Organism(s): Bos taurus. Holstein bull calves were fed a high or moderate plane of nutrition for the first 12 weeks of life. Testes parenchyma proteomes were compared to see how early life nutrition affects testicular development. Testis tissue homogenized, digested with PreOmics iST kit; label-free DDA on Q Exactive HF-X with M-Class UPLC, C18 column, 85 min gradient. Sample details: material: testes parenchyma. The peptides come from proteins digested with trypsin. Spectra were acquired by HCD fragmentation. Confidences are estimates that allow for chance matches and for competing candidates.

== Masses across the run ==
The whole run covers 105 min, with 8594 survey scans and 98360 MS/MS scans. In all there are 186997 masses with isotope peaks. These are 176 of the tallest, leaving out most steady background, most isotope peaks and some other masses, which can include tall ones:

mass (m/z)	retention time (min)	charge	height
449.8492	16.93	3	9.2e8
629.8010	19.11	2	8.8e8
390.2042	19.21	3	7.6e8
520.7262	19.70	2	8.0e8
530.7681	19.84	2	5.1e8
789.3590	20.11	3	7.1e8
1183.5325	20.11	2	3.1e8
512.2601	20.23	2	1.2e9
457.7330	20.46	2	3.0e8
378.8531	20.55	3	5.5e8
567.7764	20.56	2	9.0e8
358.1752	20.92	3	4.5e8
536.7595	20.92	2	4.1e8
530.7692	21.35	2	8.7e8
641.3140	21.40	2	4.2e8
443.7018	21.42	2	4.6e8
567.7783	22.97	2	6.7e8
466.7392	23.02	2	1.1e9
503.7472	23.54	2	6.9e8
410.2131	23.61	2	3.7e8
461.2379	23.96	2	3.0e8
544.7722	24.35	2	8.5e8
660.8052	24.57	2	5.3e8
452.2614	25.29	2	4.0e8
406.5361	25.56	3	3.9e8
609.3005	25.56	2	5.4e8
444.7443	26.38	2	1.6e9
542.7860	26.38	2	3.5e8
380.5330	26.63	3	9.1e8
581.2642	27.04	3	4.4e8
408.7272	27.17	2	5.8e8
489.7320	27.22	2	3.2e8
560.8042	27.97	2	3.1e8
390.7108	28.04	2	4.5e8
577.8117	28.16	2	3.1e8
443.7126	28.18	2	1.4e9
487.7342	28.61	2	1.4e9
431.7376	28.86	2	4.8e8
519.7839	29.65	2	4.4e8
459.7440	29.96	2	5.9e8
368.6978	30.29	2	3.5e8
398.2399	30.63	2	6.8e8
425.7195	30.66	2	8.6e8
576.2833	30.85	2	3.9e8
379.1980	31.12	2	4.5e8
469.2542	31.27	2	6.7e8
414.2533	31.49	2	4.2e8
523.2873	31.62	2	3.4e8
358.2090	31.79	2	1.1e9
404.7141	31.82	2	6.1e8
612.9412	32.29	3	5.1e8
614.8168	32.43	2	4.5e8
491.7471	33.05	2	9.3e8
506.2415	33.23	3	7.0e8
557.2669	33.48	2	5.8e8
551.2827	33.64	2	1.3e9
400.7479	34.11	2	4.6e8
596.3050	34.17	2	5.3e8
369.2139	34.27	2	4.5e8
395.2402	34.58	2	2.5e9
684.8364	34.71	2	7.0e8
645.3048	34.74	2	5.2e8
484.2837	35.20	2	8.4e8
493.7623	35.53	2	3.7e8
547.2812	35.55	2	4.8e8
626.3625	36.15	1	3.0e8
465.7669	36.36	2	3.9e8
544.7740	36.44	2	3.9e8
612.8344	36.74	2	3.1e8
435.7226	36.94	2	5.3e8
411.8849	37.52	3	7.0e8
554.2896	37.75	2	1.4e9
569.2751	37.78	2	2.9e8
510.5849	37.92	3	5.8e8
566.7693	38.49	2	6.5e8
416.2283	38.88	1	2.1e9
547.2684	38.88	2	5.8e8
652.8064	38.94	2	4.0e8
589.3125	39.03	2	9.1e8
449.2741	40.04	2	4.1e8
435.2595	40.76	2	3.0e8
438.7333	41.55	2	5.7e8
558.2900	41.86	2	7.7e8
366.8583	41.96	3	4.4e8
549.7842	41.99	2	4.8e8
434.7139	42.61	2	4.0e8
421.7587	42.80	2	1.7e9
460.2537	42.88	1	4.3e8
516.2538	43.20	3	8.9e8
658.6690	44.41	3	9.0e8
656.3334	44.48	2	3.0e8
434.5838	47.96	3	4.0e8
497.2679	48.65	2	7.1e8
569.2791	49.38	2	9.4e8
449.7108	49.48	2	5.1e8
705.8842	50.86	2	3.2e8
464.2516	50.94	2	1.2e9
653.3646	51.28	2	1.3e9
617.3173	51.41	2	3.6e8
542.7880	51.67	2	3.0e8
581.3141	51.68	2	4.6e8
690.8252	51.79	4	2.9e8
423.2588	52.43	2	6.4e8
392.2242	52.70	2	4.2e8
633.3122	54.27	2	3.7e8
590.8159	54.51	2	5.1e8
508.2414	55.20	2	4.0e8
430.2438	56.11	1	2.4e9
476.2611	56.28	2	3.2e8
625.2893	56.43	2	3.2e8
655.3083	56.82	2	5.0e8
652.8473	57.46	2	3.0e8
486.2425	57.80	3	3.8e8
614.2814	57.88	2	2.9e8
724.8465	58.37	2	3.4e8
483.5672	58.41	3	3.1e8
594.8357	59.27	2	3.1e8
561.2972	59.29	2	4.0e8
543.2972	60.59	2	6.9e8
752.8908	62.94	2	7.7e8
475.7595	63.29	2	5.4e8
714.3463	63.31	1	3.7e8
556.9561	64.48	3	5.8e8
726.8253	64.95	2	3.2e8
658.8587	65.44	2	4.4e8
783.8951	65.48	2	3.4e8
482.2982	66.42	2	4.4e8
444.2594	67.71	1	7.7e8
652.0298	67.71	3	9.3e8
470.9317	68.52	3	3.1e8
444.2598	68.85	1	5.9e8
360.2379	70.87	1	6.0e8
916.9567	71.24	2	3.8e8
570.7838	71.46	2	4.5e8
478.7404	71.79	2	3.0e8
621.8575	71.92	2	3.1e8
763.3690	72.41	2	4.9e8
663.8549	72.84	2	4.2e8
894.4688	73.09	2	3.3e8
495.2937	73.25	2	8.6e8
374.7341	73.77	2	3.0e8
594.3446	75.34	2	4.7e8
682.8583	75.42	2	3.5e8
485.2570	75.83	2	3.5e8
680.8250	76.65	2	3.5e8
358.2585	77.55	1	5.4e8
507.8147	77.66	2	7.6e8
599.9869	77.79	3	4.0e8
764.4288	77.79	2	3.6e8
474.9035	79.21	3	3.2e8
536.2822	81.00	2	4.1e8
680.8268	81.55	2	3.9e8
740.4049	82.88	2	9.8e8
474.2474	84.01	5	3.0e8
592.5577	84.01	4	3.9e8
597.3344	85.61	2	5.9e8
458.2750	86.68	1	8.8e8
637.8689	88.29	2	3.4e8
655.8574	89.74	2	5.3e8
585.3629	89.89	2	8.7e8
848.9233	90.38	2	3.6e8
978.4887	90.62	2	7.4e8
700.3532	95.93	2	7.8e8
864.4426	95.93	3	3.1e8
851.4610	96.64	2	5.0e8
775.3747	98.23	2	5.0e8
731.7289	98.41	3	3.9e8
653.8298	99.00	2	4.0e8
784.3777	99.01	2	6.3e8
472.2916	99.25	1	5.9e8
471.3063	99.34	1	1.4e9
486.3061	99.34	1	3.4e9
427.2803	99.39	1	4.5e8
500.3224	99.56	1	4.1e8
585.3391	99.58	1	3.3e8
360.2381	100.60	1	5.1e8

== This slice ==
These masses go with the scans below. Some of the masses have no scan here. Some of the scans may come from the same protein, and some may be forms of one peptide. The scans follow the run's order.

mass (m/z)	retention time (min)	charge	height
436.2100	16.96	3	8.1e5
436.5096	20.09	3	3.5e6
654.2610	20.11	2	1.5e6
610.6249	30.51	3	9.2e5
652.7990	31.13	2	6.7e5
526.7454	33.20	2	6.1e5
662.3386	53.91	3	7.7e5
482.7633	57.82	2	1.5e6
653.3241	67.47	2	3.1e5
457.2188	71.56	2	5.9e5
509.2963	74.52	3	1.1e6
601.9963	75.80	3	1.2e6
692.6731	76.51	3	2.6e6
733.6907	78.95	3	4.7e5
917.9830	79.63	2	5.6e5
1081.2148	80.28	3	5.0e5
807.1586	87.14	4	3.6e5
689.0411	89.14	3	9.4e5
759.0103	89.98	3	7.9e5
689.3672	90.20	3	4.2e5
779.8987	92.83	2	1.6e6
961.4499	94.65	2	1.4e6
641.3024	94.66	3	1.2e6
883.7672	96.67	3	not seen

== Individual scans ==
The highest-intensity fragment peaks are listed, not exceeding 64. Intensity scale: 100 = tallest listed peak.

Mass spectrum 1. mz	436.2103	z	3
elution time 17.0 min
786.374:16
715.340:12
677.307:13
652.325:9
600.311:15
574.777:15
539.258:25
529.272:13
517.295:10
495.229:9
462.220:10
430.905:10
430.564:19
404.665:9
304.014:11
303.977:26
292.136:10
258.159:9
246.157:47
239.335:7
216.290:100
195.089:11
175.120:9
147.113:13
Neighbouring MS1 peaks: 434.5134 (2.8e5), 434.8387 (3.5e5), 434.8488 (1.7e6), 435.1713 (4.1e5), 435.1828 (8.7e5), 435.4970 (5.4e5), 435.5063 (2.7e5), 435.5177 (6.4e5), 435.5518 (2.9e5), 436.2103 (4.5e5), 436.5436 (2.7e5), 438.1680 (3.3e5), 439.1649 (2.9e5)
Peak labels: y1 +R 175.120, y2 +A 246.157, y5 +PAD 529.272, y6 +A 600.311, y7 +D 715.340, y8 +A 786.374, y9^2 +H 462.220, y11^2 +PG 539.258, y12^2 +A 574.777
First choice: ASAPGHADAPADAR
Match confidence: 99%

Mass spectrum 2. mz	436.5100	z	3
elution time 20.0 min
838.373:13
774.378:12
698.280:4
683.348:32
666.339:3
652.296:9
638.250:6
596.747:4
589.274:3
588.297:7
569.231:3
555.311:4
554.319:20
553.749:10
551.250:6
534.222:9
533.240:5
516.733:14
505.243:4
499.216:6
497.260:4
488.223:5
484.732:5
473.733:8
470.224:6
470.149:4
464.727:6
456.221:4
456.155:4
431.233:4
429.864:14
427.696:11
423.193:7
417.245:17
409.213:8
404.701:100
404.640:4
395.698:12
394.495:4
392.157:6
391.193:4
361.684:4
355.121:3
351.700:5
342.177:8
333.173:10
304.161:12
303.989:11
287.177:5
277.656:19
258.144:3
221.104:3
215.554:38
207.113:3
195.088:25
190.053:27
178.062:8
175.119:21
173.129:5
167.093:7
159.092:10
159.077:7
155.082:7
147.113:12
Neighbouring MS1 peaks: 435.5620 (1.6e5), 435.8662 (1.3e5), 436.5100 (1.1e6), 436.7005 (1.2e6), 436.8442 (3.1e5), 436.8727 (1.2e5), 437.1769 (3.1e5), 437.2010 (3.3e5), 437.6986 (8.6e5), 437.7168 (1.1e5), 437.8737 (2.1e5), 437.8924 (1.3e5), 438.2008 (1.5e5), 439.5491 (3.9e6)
Peak labels: y1 +K 147.113, y3 +M[+15.9949]E 423.193, y4 +Q 551.250, y5 +T 652.296, y6 +W 838.373, y7^2 +H 488.223, y8^2 +G 516.733, y9^2 +C[+57.0215] 596.747, b4 470.149, y2-H2O 258.144, y4-H2O 533.240, y4-NH3 534.222, y5-CH4SO 588.297, y6-CH4SO 774.378, y7-CH4SO^2 456.221, y8-CH4SO^2 484.732, imm W 159.092
First choice: DC[+57.0215]GHWTQM[+15.9949]EK
Match confidence: 99%

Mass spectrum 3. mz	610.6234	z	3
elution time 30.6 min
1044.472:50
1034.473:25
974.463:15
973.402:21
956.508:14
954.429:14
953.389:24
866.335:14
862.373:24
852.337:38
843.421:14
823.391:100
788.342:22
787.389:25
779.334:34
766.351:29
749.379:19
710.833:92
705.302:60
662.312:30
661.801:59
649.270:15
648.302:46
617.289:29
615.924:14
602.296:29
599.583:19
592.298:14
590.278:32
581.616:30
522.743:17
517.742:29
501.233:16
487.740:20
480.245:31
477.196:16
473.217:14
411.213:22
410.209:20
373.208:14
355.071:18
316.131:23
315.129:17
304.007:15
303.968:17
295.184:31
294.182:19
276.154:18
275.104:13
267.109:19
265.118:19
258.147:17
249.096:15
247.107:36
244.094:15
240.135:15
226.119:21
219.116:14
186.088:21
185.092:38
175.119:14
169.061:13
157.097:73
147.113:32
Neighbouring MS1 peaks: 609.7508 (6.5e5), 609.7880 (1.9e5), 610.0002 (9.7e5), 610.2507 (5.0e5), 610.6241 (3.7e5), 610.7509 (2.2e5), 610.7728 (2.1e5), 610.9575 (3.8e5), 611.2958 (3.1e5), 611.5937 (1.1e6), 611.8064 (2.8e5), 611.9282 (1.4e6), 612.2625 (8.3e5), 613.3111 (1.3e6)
Peak labels: y1 +R 175.119, y7 787.389, y9 +PC[+57.0215] 1044.472, y9^2 522.743, y12^2 +AAH 662.312, y13^2 +P 710.833, y15^2 +PQ 823.391, y16^3 +P 581.616, b2 +SP 185.092, b4 +PQ 410.209, y14-NH3^2 766.351, a2 157.097, int. PAA 240.135, int. AVS 258.147
First choice: SPPQPAAHPC[+57.0215]PEEAVSR
Match confidence: 90%
Probably mixed in: KQEDFMTTM[+15.9949]DANEEK, 3+, precursor 611.59. Ions: y1 147.113, y2 276.154, b4 501.233, y5 590.278, b5 648.302, y6 705.302, b6 779.334, y7 852.337, y8 953.389

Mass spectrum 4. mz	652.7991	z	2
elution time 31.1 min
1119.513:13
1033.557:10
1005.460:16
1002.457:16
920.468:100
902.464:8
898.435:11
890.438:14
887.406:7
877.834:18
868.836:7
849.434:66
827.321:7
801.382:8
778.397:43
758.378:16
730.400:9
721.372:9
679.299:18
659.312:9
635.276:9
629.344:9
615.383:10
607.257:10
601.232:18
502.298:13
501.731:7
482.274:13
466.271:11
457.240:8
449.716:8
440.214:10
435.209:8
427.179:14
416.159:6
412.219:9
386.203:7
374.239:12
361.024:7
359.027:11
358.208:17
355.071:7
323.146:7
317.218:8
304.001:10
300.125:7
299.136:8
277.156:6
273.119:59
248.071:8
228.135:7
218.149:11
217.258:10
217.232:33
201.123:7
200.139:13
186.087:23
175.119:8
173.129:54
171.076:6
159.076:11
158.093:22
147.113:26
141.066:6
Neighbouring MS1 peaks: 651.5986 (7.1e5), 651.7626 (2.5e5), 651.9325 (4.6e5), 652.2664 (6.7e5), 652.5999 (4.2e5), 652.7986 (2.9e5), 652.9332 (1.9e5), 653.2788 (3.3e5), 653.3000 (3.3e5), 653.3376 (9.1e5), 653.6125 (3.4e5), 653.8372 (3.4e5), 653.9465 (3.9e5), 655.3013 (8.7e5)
Peak labels: y1 +K 147.113, y3 +NL 374.239, y4 +Q 502.298, y5 +I 615.383, y7 +C[+57.0215]D 890.438, y8 +D 1005.460, y9 +N 1119.513, b2 +NA 186.087, a2 158.093
First choice: NANDC[+57.0215]DIQNLK
Match confidence: 99%

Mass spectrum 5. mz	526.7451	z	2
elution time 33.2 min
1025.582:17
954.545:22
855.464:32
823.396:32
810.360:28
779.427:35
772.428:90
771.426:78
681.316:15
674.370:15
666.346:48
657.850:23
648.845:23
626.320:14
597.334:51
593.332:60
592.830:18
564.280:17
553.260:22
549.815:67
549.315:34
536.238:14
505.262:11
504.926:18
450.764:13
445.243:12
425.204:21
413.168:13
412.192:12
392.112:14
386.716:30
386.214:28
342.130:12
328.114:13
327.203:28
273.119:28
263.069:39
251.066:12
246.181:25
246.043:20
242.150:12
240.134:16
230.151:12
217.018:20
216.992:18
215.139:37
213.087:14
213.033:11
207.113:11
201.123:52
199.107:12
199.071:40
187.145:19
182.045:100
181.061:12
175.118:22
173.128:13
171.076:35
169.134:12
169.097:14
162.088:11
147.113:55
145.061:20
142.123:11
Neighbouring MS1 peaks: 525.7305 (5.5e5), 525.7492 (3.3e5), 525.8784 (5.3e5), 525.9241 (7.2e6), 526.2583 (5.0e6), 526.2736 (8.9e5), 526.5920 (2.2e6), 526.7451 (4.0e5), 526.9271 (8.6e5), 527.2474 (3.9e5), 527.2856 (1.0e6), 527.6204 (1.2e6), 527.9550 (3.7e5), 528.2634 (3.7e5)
Peak labels: y1 +R 175.118, y5 681.316, y6 +E 810.360, a2 215.139
First choice: LEEFC[+57.0215]AQR
Match confidence: 90%
Probably mixed in: SGQIIQYDK, 2+, precursor 526.28. Ions: b2 145.061, y1 147.113, b3 273.119, y3 425.204, y4 553.260, y5 666.346, y6 779.427

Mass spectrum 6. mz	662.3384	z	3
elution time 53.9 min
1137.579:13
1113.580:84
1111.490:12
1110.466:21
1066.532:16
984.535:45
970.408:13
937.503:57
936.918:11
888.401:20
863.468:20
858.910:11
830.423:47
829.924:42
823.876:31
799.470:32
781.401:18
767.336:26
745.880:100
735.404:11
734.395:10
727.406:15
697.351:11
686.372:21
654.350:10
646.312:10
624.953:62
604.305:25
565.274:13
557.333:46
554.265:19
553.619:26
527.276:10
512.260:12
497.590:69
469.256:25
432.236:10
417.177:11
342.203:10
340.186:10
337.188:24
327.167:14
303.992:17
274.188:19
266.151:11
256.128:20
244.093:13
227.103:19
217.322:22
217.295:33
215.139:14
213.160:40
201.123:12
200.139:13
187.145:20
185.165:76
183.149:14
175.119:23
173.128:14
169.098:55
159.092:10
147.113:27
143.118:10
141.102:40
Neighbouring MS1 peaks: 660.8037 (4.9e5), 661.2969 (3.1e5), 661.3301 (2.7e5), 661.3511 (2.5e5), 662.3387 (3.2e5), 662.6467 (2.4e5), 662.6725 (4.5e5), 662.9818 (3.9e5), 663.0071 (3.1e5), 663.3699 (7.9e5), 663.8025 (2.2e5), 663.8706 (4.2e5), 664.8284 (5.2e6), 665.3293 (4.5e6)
Peak labels: y1 +R 175.119, y3 +WA 432.236, y8 937.503, y8^2 469.256, y9 +E 1066.532, y10 +A 1137.579, y14^2 697.351, y15^2 +P 745.880, y16^2 +A 781.401, y17^2 +P 829.924, b3 +SAP 256.128, b4 +A 327.167, b11-H2O 830.423, int. PAP 266.151, int. APAP 337.188, imm W 159.092
First choice: SAPAPAPAGGAAEPSAHLWAR
Match confidence: 99%

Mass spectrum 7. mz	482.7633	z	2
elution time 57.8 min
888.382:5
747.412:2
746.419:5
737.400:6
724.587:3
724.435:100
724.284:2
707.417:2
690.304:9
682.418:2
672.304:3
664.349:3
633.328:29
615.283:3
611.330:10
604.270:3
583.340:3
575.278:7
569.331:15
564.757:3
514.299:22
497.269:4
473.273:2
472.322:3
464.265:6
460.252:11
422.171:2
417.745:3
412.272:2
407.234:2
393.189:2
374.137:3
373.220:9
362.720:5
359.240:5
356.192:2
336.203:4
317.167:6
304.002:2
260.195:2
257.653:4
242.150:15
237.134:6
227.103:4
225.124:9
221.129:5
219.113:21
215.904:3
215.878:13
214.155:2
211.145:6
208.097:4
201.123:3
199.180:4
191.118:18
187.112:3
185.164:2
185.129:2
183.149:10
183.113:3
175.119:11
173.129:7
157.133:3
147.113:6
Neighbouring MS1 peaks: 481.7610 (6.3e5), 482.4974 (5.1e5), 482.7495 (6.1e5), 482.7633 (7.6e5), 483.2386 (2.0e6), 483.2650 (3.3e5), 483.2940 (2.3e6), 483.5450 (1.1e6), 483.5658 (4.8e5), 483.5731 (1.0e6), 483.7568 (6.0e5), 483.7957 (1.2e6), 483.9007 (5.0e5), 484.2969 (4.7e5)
Peak labels: y1 +K 147.113, y2 +L 260.195, y3 +M[+15.9949] 407.234, y5 +PE 633.328, y5^2 317.167, b2 +AF 219.113, y5-CH4SO 569.331, y6-CH4SO 682.418, a2 191.118
First choice: AFIPEM[+15.9949]LK
Match confidence: 99%

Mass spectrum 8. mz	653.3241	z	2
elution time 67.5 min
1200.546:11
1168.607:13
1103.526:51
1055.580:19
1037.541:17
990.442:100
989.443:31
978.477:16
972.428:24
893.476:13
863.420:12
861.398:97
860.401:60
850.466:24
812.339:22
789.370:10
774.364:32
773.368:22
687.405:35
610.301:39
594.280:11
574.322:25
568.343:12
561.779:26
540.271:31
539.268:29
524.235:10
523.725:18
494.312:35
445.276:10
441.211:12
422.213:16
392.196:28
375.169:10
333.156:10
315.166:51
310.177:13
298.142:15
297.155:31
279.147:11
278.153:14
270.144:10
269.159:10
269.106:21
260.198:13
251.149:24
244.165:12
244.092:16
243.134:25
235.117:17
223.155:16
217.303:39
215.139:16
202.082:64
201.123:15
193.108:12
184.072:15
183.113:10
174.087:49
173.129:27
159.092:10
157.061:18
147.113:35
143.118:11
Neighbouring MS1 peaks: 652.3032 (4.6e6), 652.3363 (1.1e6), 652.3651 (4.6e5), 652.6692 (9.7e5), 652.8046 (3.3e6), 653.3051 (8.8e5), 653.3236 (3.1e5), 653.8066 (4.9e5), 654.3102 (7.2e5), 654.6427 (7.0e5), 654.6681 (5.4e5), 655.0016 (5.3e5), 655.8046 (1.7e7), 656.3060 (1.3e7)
Peak labels: y1 +K 147.113, y2 +L 260.198, y4 +PH 494.312, y8 1037.541, b2 +HM 269.106, b6 812.339, b8^2 +PH 523.725, imm W 159.092
First choice: HMEDWIPHLK
Match confidence: 90%
Probably mixed in: NSLESYAFNMK, 2+, precursor 652.30. Ions: b2 202.082, y2 278.153, b3 315.166, y3 392.196, y4 539.268, y5 610.301, y6 773.368, y7 860.401, y8 989.443

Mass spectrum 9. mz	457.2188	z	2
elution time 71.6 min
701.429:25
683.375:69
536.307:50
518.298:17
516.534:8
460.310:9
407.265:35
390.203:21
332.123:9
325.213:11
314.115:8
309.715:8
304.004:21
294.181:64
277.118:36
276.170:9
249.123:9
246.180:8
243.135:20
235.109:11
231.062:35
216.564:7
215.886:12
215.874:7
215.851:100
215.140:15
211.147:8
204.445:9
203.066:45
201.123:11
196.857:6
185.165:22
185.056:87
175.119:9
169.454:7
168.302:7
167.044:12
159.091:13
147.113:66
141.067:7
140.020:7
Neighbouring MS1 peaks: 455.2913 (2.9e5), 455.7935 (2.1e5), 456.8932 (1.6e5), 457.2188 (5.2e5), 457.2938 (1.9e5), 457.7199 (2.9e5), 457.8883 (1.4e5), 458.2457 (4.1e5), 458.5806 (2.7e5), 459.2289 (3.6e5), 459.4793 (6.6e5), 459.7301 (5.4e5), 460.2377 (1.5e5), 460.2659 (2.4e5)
Peak labels: y1 +K 147.113, y2 +F 294.181, y3 +I 407.265, y4 +E 536.307, y5 +F 683.375, b2 +DD 231.062, y2-H2O 276.170, y4-H2O 518.298, a2 203.066, int. EI-CO 215.140, int. EI 243.135, int. FE-CO 249.123, int. FE 277.118, int. FEI 390.203
First choice: DDFEIFK
Match confidence: 99%

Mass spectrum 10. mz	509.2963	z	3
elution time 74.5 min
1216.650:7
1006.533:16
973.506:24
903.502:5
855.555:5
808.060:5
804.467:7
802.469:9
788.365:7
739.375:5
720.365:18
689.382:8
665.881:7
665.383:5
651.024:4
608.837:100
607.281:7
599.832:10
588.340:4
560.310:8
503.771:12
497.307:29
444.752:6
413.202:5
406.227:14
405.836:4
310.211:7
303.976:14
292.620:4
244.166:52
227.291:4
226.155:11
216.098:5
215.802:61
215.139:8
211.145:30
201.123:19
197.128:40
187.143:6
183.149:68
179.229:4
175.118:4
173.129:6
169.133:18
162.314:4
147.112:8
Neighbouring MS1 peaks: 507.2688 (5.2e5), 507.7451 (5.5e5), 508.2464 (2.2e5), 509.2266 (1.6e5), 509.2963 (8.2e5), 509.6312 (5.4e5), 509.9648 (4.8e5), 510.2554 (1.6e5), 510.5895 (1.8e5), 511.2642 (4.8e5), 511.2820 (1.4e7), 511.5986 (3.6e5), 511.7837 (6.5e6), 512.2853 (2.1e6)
Peak labels: y1 +K 147.112, y2 +P 244.166, y5 +PGV 497.307, y8 +GHL 804.467, y10 +SD 1006.533, y10^2 503.771, y11^2 +L 560.310, y12 +P 1216.650, y12^2 608.837, y12^3 406.227, y13^2 +I 665.383, b2 +VP 197.128, b3 +I 310.211, y2-H2O 226.155, y12-H2O^2 599.832, a2 169.133, int. LS-CO 173.129, int. PI-CO 183.149, int. LS 201.123, int. PI 211.145, int. PLSD 413.202, int. PLSDGH 607.281, y13^2 M+1 665.881
First choice: VPIPLSDGHLPGVPK
Match confidence: 99%

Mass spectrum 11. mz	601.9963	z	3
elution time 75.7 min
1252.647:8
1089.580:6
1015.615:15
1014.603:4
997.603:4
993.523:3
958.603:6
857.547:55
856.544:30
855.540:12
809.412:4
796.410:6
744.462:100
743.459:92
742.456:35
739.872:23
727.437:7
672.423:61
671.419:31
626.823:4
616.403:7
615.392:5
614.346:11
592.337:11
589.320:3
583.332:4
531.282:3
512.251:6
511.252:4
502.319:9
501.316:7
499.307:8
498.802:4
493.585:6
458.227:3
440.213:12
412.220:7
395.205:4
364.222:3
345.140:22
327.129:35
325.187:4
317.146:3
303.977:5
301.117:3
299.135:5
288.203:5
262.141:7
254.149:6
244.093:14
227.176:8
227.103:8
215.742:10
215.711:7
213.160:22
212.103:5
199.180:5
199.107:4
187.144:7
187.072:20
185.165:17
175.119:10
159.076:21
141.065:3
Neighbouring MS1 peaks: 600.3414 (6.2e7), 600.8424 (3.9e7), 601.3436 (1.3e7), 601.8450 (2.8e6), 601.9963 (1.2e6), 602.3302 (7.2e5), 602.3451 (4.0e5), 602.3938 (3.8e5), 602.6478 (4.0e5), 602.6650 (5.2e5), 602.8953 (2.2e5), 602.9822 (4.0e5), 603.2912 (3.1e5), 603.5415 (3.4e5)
Peak labels: y2 +DK 262.141, y5 +VLD 589.320, y10 1089.580, y11 +Y 1252.647, y11^2 626.823, y13^2 +PE 739.872, y13^3 493.585, y14^2 +L 796.410, y14^3 531.282, b2 +VL 213.160, a2 185.165
First choice: VLLPEYGGTK[+58.0055]VVLDDK
Match confidence: 35%

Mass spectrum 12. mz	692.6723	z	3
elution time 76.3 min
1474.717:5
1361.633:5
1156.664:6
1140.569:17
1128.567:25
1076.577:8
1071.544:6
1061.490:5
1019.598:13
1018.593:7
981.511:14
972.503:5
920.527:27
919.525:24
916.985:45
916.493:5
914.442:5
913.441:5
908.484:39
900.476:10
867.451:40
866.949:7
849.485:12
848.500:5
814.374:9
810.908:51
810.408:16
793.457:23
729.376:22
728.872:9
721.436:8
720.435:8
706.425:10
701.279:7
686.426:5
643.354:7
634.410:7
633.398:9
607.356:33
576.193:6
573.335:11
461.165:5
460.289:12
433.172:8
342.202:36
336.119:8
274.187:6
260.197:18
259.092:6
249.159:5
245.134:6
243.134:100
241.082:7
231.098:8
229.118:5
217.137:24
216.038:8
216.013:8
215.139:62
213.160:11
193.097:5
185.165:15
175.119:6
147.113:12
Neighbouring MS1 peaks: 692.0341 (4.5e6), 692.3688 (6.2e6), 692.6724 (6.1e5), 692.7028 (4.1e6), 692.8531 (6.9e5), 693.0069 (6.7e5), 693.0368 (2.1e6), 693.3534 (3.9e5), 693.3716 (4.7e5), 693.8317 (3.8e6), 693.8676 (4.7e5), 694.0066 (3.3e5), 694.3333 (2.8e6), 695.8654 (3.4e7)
Peak labels: y1 +K 147.113, y8 900.476
First choice: TC[+57.0215]EMGGLLVNTPEEPTLSK
Match confidence: 60%
Probably mixed in: IEVLYGDEHVAQSPYILK, 3+, precursor 692.03. Ions: b2 243.134, y2 260.197, b3 342.202, y5 633.398, y8 919.525, y9 1018.593

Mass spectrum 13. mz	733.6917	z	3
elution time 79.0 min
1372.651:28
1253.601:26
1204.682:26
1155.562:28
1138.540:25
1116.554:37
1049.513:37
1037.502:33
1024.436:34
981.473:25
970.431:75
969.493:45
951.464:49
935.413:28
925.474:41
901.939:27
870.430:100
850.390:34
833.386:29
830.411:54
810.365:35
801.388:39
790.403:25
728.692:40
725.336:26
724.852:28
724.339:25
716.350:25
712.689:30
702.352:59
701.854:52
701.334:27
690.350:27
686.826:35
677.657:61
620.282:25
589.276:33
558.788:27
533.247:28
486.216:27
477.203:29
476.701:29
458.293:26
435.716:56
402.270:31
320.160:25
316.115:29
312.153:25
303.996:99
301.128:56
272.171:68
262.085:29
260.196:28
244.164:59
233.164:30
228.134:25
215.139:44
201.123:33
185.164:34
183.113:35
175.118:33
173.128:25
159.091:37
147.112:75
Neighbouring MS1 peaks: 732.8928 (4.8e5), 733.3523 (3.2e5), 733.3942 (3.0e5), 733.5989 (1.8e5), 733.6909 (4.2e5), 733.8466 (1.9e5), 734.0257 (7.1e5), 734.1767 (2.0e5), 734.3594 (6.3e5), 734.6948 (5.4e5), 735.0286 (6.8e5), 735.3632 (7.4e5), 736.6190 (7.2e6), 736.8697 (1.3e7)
Peak labels: y1 +K 147.112, y2 +L 260.196, y4 +AA 402.270, y8 870.430, y8^2 435.716, y9 +V 969.493, y10 +F 1116.554, y10^2 558.788, y18^3 677.657, y19^3 +A 701.334, b9 970.431, y7-NH3 716.350, b9-H2O^2 476.701, b10-H2O^2 533.247, b13-H2O^2 724.852, b9-H2O^2 M+1 477.203
First choice: PAHEMGM[+15.9949]VTIFVHDTDAALK
Match confidence: 55%
Alternative assignments: PAHEM[+15.9949]GMVTIFVHDTDAALK, 30%

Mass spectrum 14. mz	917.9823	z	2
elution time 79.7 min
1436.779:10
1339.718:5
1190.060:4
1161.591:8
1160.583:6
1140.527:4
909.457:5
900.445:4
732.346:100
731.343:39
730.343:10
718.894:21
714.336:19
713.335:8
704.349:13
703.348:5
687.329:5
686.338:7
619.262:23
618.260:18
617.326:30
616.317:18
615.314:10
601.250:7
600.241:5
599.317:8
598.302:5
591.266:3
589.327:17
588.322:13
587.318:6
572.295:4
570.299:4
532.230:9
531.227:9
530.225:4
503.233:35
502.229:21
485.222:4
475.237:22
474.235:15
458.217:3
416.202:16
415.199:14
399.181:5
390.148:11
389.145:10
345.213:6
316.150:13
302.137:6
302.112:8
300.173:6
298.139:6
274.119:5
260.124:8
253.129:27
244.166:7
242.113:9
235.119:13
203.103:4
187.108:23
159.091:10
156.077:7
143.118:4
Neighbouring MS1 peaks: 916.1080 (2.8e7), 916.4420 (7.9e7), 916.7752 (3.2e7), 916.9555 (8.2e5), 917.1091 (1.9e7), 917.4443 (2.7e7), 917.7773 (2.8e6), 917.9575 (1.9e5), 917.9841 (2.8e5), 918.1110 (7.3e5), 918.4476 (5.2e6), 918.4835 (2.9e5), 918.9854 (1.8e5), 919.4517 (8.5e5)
Peak labels: y2 +PK 244.166, y12 1339.718, y13 +P 1436.779, y13^2 718.894, b3 +APE 298.139
First choice: APETPPSPLESQPFLPK
Match confidence: 90%

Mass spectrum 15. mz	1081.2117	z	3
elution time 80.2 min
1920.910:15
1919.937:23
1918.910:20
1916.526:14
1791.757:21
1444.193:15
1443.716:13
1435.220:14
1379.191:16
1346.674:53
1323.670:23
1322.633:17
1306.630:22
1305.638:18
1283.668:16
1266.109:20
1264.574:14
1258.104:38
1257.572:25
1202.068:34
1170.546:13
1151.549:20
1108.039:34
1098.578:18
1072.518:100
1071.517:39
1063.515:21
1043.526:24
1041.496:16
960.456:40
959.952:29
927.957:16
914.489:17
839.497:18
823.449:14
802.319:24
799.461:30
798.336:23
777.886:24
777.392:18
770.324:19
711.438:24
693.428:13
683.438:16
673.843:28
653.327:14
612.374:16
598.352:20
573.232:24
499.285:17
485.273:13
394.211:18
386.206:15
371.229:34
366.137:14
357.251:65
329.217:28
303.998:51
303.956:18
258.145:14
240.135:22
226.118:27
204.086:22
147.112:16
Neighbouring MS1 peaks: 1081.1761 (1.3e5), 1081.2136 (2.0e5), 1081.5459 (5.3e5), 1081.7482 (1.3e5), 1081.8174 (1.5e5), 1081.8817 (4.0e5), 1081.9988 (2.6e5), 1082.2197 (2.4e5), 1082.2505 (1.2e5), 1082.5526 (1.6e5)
Peak labels: y1 +K 147.112, y3 +PI 357.251, y12 1346.674, y12^2 673.843, y17 1918.910, y17^2 959.952, y19^2 +PQ 1072.518, y20^2 +A 1108.039, y21^2 +S 1151.549, y22^2 +T 1202.068, y23^2 +Q 1266.109, y24^2 +L 1322.633, y25^2 +L 1379.191, b3 +VTG 258.145, b5 +VQ 485.273, b6 +L 598.352, b7 +L 711.438, b8 +Q 839.497, y9-H2O 1043.526, y13-H2O 1443.716, y17-CH4SO^2 927.957, y19-H2O^2 1063.515, y23-NH3^2 1257.572, b3-H2O 240.135, b7-H2O 693.428, int. PQ 226.118, int. TGVQ 386.206, int. APQP 394.211, int. PISC[+57.0215]D 573.232, y17^2 M+1 960.456
First choice: VTGVQLLQTSAPQPISC[+57.0215]DPSTM[+15.9949]THGYVPIK
Match confidence: 90%

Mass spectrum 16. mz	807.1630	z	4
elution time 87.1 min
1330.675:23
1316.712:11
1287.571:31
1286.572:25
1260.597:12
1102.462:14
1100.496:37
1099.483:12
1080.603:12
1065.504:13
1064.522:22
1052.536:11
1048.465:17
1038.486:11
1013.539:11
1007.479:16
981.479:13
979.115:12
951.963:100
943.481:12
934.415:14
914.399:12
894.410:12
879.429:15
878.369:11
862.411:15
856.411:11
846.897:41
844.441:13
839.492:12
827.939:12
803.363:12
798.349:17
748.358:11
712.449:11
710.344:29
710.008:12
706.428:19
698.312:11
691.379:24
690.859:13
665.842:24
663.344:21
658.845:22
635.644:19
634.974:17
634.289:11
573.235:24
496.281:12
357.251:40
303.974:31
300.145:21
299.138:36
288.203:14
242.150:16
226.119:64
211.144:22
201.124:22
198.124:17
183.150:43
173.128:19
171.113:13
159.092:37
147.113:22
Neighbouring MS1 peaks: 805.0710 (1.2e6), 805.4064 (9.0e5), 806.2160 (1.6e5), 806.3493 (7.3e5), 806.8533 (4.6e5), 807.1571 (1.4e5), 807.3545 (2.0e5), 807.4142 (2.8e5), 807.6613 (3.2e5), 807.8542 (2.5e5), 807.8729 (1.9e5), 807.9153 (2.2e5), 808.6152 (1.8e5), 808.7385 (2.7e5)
Against scan 15, this peptide measures about 15.99 Da lighter. Recurring here: that scan's b8, y1 and y3. Moved by the same mass, divided by the ion's charge: scan 15's y12 to 1330.675, y12^2 to 665.842, y17^2 to 951.963, y19^2 to 1064.522.
Peak labels: y1 +K 147.113, y3 +PI 357.251, y12 1330.675, y12^2 665.842, y14^2 +C[+57.0215]D 803.363, y15^2 +S 846.897, y17^2 +PI 951.963, y17^3 634.974, y19^2 +PQ 1064.522, y19^3 710.008, b2 +VT 201.124, b8 839.492, y16-H2O^2 894.410, y18-NH3^2 1007.479, b11-H2O 1080.603, a2 173.128, int. PISC[+57.0215]D 573.235, y19^3 M+1 710.344
First choice: VTGVQLLQTSAPQPISC[+57.0215]DPSTMTHGYVPIK
Match confidence: 90%

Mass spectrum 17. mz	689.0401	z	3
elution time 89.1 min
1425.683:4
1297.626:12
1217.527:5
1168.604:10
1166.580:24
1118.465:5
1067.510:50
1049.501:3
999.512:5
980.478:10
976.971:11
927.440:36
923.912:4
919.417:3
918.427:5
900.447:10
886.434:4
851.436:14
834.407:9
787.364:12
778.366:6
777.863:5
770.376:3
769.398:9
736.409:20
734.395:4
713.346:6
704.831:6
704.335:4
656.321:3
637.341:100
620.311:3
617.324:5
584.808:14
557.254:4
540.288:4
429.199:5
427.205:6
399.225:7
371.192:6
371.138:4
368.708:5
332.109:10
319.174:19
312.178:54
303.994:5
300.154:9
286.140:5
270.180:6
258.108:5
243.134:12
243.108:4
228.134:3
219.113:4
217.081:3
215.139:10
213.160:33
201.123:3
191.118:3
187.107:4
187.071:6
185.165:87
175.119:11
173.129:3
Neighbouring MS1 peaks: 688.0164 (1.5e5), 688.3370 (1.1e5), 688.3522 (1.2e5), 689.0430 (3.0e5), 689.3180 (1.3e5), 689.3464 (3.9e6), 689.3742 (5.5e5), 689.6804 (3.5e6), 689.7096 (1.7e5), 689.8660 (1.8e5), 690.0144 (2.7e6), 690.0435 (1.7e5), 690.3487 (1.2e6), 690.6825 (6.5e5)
Peak labels: y6 617.324, y11 1168.604, y11^2 584.808, y14^2 +VSI 734.395, b2 +EL 243.134, a2 215.139
First choice: ELLNQVSIPAHFVALNGDK
Match confidence: 60%
Probably mixed in: IVGELEQMVSEDVPLDHR, 3+, precursor 689.35. Ions: y1 175.119, b2 213.160, b3 270.180, y2 312.178, b4 399.225, y3 427.205, y4 540.288, y5 637.341, y6 736.409, y7 851.436, b8 900.447, y8 980.478, b9 999.512, y9 1067.510, y10 1166.580, y12 1425.683

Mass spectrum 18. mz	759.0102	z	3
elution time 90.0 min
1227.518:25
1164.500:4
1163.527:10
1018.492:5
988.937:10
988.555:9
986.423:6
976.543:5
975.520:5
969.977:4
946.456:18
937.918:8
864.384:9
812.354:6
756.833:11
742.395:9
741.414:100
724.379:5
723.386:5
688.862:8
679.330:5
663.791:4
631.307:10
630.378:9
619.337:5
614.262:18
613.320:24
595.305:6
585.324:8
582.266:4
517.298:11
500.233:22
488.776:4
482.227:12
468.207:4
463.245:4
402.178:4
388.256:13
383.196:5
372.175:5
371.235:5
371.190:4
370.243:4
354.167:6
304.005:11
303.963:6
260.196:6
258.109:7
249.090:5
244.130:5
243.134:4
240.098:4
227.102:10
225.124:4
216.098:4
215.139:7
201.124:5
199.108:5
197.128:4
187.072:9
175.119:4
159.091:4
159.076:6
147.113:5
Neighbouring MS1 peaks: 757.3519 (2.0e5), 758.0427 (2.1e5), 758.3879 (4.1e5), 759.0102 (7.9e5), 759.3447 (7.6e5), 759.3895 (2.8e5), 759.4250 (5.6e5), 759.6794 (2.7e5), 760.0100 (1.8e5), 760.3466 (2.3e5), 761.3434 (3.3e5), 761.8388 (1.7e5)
Peak labels: y1 +K 147.113, y3 +C[+57.0215]R 463.245, y5^2 +ED 354.167, y9 1227.518, y9^2 614.262, y10^2 +V 663.791, y11^2 +W 756.833, y13^2 +SQ 864.384, y14^2 +F 937.918, b2 +GE 187.072, y9-CH4SO^2 582.266, y12-NH3^2 812.354, b4-H2O 383.196, a2 159.076, int. SQW 402.178, imm W 159.091
First choice: GEITFSQWVPFM[+15.9949]EEDC[+57.0215]RK
Match confidence: 99%

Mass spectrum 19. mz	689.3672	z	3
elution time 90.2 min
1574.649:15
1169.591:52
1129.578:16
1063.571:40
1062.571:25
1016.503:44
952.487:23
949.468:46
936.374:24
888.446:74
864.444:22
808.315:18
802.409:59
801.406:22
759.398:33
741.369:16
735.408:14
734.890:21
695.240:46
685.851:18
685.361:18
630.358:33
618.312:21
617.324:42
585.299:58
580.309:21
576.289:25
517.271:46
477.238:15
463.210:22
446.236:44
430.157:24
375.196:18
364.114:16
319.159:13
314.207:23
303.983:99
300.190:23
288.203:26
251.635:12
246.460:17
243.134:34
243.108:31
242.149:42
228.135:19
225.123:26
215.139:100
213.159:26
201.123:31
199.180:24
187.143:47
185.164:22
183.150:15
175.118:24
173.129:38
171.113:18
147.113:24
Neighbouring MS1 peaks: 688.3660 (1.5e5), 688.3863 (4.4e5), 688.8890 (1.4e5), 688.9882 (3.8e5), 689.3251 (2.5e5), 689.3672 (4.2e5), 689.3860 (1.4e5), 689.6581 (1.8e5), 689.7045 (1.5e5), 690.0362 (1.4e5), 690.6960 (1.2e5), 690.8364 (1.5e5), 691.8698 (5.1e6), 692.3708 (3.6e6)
Peak labels: y1 +K 147.113, y3 +GD 319.159, y6 +ALN[+0.9840] 618.312, y8 +FV 864.444, y11 +PAH 1169.591, y11^2 585.299, y13^2 +SI 685.361, y14^2 +V 734.890, b2 +EL 243.134, y11-H2O^2 576.289, b2-H2O 225.123, b5-H2O 580.309, a2 215.139, int. VSI 300.190
First choice: ELLNQVSIPAHFVALN[+0.9840]GDK
Match confidence: 75%

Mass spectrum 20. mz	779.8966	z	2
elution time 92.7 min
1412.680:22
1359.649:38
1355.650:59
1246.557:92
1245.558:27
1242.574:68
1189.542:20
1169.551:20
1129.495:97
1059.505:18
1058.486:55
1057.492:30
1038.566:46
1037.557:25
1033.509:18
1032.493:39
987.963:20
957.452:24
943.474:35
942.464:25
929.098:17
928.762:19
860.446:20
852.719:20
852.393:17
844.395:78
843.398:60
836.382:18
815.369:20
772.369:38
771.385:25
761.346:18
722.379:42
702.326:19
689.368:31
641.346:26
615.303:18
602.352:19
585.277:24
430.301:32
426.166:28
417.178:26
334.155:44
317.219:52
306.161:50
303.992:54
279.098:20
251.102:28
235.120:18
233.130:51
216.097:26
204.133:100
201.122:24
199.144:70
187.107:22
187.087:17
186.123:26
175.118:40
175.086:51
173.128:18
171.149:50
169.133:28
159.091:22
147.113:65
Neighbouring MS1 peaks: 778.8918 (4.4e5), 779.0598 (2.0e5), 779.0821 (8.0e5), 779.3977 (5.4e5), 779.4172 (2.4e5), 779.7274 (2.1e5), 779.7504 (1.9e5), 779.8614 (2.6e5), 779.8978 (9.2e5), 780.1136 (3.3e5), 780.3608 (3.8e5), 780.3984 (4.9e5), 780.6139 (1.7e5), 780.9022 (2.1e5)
Peak labels: y1 +K 147.113, y2 +G 204.133, y3 +L 317.219, y4 +I 430.301, y6 +GD 602.352, y12^2 722.379, b2 +DY 279.098, b3 +F 426.166, b7 957.452, b9 +GD 1129.495, b10 +I 1242.574, b11 +L 1355.650, b12 +G 1412.680, y2-H2O 186.123, y2-NH3 187.107, a2 251.102, parent-NH3^2 771.385
First choice: DYFLFRDGDILGK
Match confidence: 98%
Probably mixed in: VVIGMDVAASEFYR, 2+, precursor 778.89. Ions: y1 175.118, b2 199.144, y7 843.398, y8 942.464, y9 1057.492, y11 1245.558

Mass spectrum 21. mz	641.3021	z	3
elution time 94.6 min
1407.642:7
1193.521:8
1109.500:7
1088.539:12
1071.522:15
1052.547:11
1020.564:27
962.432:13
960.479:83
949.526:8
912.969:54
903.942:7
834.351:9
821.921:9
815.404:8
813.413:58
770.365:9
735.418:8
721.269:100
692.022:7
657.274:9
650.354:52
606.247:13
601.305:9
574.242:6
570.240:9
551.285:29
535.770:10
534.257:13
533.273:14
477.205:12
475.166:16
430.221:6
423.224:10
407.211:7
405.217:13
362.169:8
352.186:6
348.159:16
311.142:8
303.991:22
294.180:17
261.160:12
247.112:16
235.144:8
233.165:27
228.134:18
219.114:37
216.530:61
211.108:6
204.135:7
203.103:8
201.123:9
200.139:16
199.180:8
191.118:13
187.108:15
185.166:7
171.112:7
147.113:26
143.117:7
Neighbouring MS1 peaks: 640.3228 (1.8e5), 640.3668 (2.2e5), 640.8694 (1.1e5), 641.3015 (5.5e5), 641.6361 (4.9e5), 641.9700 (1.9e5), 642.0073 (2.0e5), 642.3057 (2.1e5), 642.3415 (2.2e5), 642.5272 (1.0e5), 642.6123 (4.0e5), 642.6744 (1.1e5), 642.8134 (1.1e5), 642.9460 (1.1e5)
Peak labels: y1 +K 147.113, y2 +F 294.180, y3 +E 423.224, y4 +Q 551.285, y5 +V 650.354, y6 +Y 813.413, y6^2 407.211, y7 +F 960.479, y8 +Q 1088.539, y9^2 +I 601.305, b2 +M[+15.9949]V 247.112, b3 +T 348.159, b4 +E 477.205, b5 +E 606.247, b6 +D 721.269, b7 +I 834.351, b8 +Q 962.432, b9 +F 1109.500, y3-H2O 405.217, y4-H2O 533.273, y4-NH3 534.257, y8-NH3 1071.522, y8-H2O^2 535.770, b6-CH4SO 657.274, a2 219.114, int. VQ-CO 200.139, int. VT 201.123, int. VQ 228.134, int. FY 311.142, int. TEED 475.166
First choice: M[+15.9949]VTEEDIQFYVQEFK
Match confidence: 99%

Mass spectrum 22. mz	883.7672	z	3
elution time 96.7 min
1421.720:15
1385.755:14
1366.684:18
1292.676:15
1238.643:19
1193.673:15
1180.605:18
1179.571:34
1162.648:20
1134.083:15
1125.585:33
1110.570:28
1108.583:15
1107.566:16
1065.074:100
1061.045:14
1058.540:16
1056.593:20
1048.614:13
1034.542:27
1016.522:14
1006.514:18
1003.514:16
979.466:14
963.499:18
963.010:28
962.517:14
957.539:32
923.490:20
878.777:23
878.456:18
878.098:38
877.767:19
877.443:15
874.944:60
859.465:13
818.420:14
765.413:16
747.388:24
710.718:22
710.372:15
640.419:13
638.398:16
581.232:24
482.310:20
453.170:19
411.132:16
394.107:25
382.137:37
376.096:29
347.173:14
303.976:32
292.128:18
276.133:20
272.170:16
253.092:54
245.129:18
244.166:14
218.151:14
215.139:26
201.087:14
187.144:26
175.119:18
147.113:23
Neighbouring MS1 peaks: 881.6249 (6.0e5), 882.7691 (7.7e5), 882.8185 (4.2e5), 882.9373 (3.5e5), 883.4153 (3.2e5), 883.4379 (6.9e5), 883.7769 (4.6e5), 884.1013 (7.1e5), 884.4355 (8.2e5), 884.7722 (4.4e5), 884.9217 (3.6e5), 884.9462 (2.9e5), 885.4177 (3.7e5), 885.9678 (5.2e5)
Peak labels: y1 +K 147.113, y7 818.420, y10 +GHI 1125.585, y12 +FL 1385.755, y17^2 962.517, y19^2 +GS 1034.542, y21^2 +AQ 1134.083, b2 +DH 253.092, b3 +E 382.137, b4 +A 453.170, b5 +Q 581.232, y10-H2O 1107.566, y10-NH3 1108.583, parent-H2O^3 877.443, parent-NH3^3 877.767, parent-NH3^3 M+1 878.098
First choice: DHEAQGSPNIDVFLGHINVEDITK with an M+1 precursor
Match confidence: 75%
Alternative assignments: DHEAQGSPN[+0.9840]IDVFLGHINVEDITK, 10%

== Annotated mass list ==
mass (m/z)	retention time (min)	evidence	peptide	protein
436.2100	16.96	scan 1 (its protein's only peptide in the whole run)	ASAPGHADAPADAR	AFF1 (rests on one peptide)
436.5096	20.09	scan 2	DC[+57.0215]GHWTQM[+15.9949]EK	EPHX2
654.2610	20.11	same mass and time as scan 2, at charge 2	DC[+57.0215]GHWTQM[+15.9949]EK	EPHX2
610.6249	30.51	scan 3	SPPQPAAHPC[+57.0215]PEEAVSR	JCAD
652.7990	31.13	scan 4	NANDC[+57.0215]DIQNLK	SRPK1
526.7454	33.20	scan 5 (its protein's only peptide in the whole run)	LEEFC[+57.0215]AQR	ENTPD1 (rests on one peptide)
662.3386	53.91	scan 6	SAPAPAPAGGAAEPSAHLWAR	NT5DC2
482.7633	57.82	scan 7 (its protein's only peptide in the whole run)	AFIPEM[+15.9949]LK	NRF1 (rests on one peptide)
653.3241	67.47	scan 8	HMEDWIPHLK	EPHX2
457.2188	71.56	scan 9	DDFEIFK	C2
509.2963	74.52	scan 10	VPIPLSDGHLPGVPK	JCAD
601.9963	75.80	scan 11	VLLPEYGGTK[+58.0055]VVLDDK (only a guess)	HSPE1, if the peptide is right
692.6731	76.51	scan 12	TC[+57.0215]EMGGLLVNTPEEPTLSK (uncertain)	EPHX2, if the peptide is right
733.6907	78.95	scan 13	PAHEMGM[+15.9949]VTIFVHDTDAALK (site uncertain)	EPHX2
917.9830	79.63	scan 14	APETPPSPLESQPFLPK	JCAD
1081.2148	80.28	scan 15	VTGVQLLQTSAPQPISC[+57.0215]DPSTM[+15.9949]THGYVPIK	EPHX2
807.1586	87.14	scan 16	VTGVQLLQTSAPQPISC[+57.0215]DPSTMTHGYVPIK	EPHX2
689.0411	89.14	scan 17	ELLNQVSIPAHFVALNGDK (uncertain)	C2, if the peptide is right
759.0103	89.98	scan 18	GEITFSQWVPFM[+15.9949]EEDC[+57.0215]RK	EPHX2
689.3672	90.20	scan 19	ELLNQVSIPAHFVALN[+0.9840]GDK (uncertain)	C2, if the peptide is right
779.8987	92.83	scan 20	DYFLFRDGDILGK	HSPE1
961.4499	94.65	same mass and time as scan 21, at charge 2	M[+15.9949]VTEEDIQFYVQEFK	EPHX2
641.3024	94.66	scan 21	M[+15.9949]VTEEDIQFYVQEFK	EPHX2
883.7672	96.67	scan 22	DHEAQGSPNIDVFLGHINVEDITK with an M+1 precursor (uncertain)	C1R

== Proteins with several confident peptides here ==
- Scans 2, 8, 13, 15, 16, 18 and 21: 6 peptides of Epoxide hydrolase 2 (EPHX2, A0ABI0NXD2). These scans cover residues 56-73, 192-211, 216-245, 441-455, 506-515 and 521-530 of its 555 residues. Scan 12 may belong here too.
- Scans 3, 10 and 14: 3 peptides of Junctional cadherin 5-associated protein (JCAD, A2VE02). These scans cover residues 238-252, 351-367 and 1146-1162 of its 1305 residues.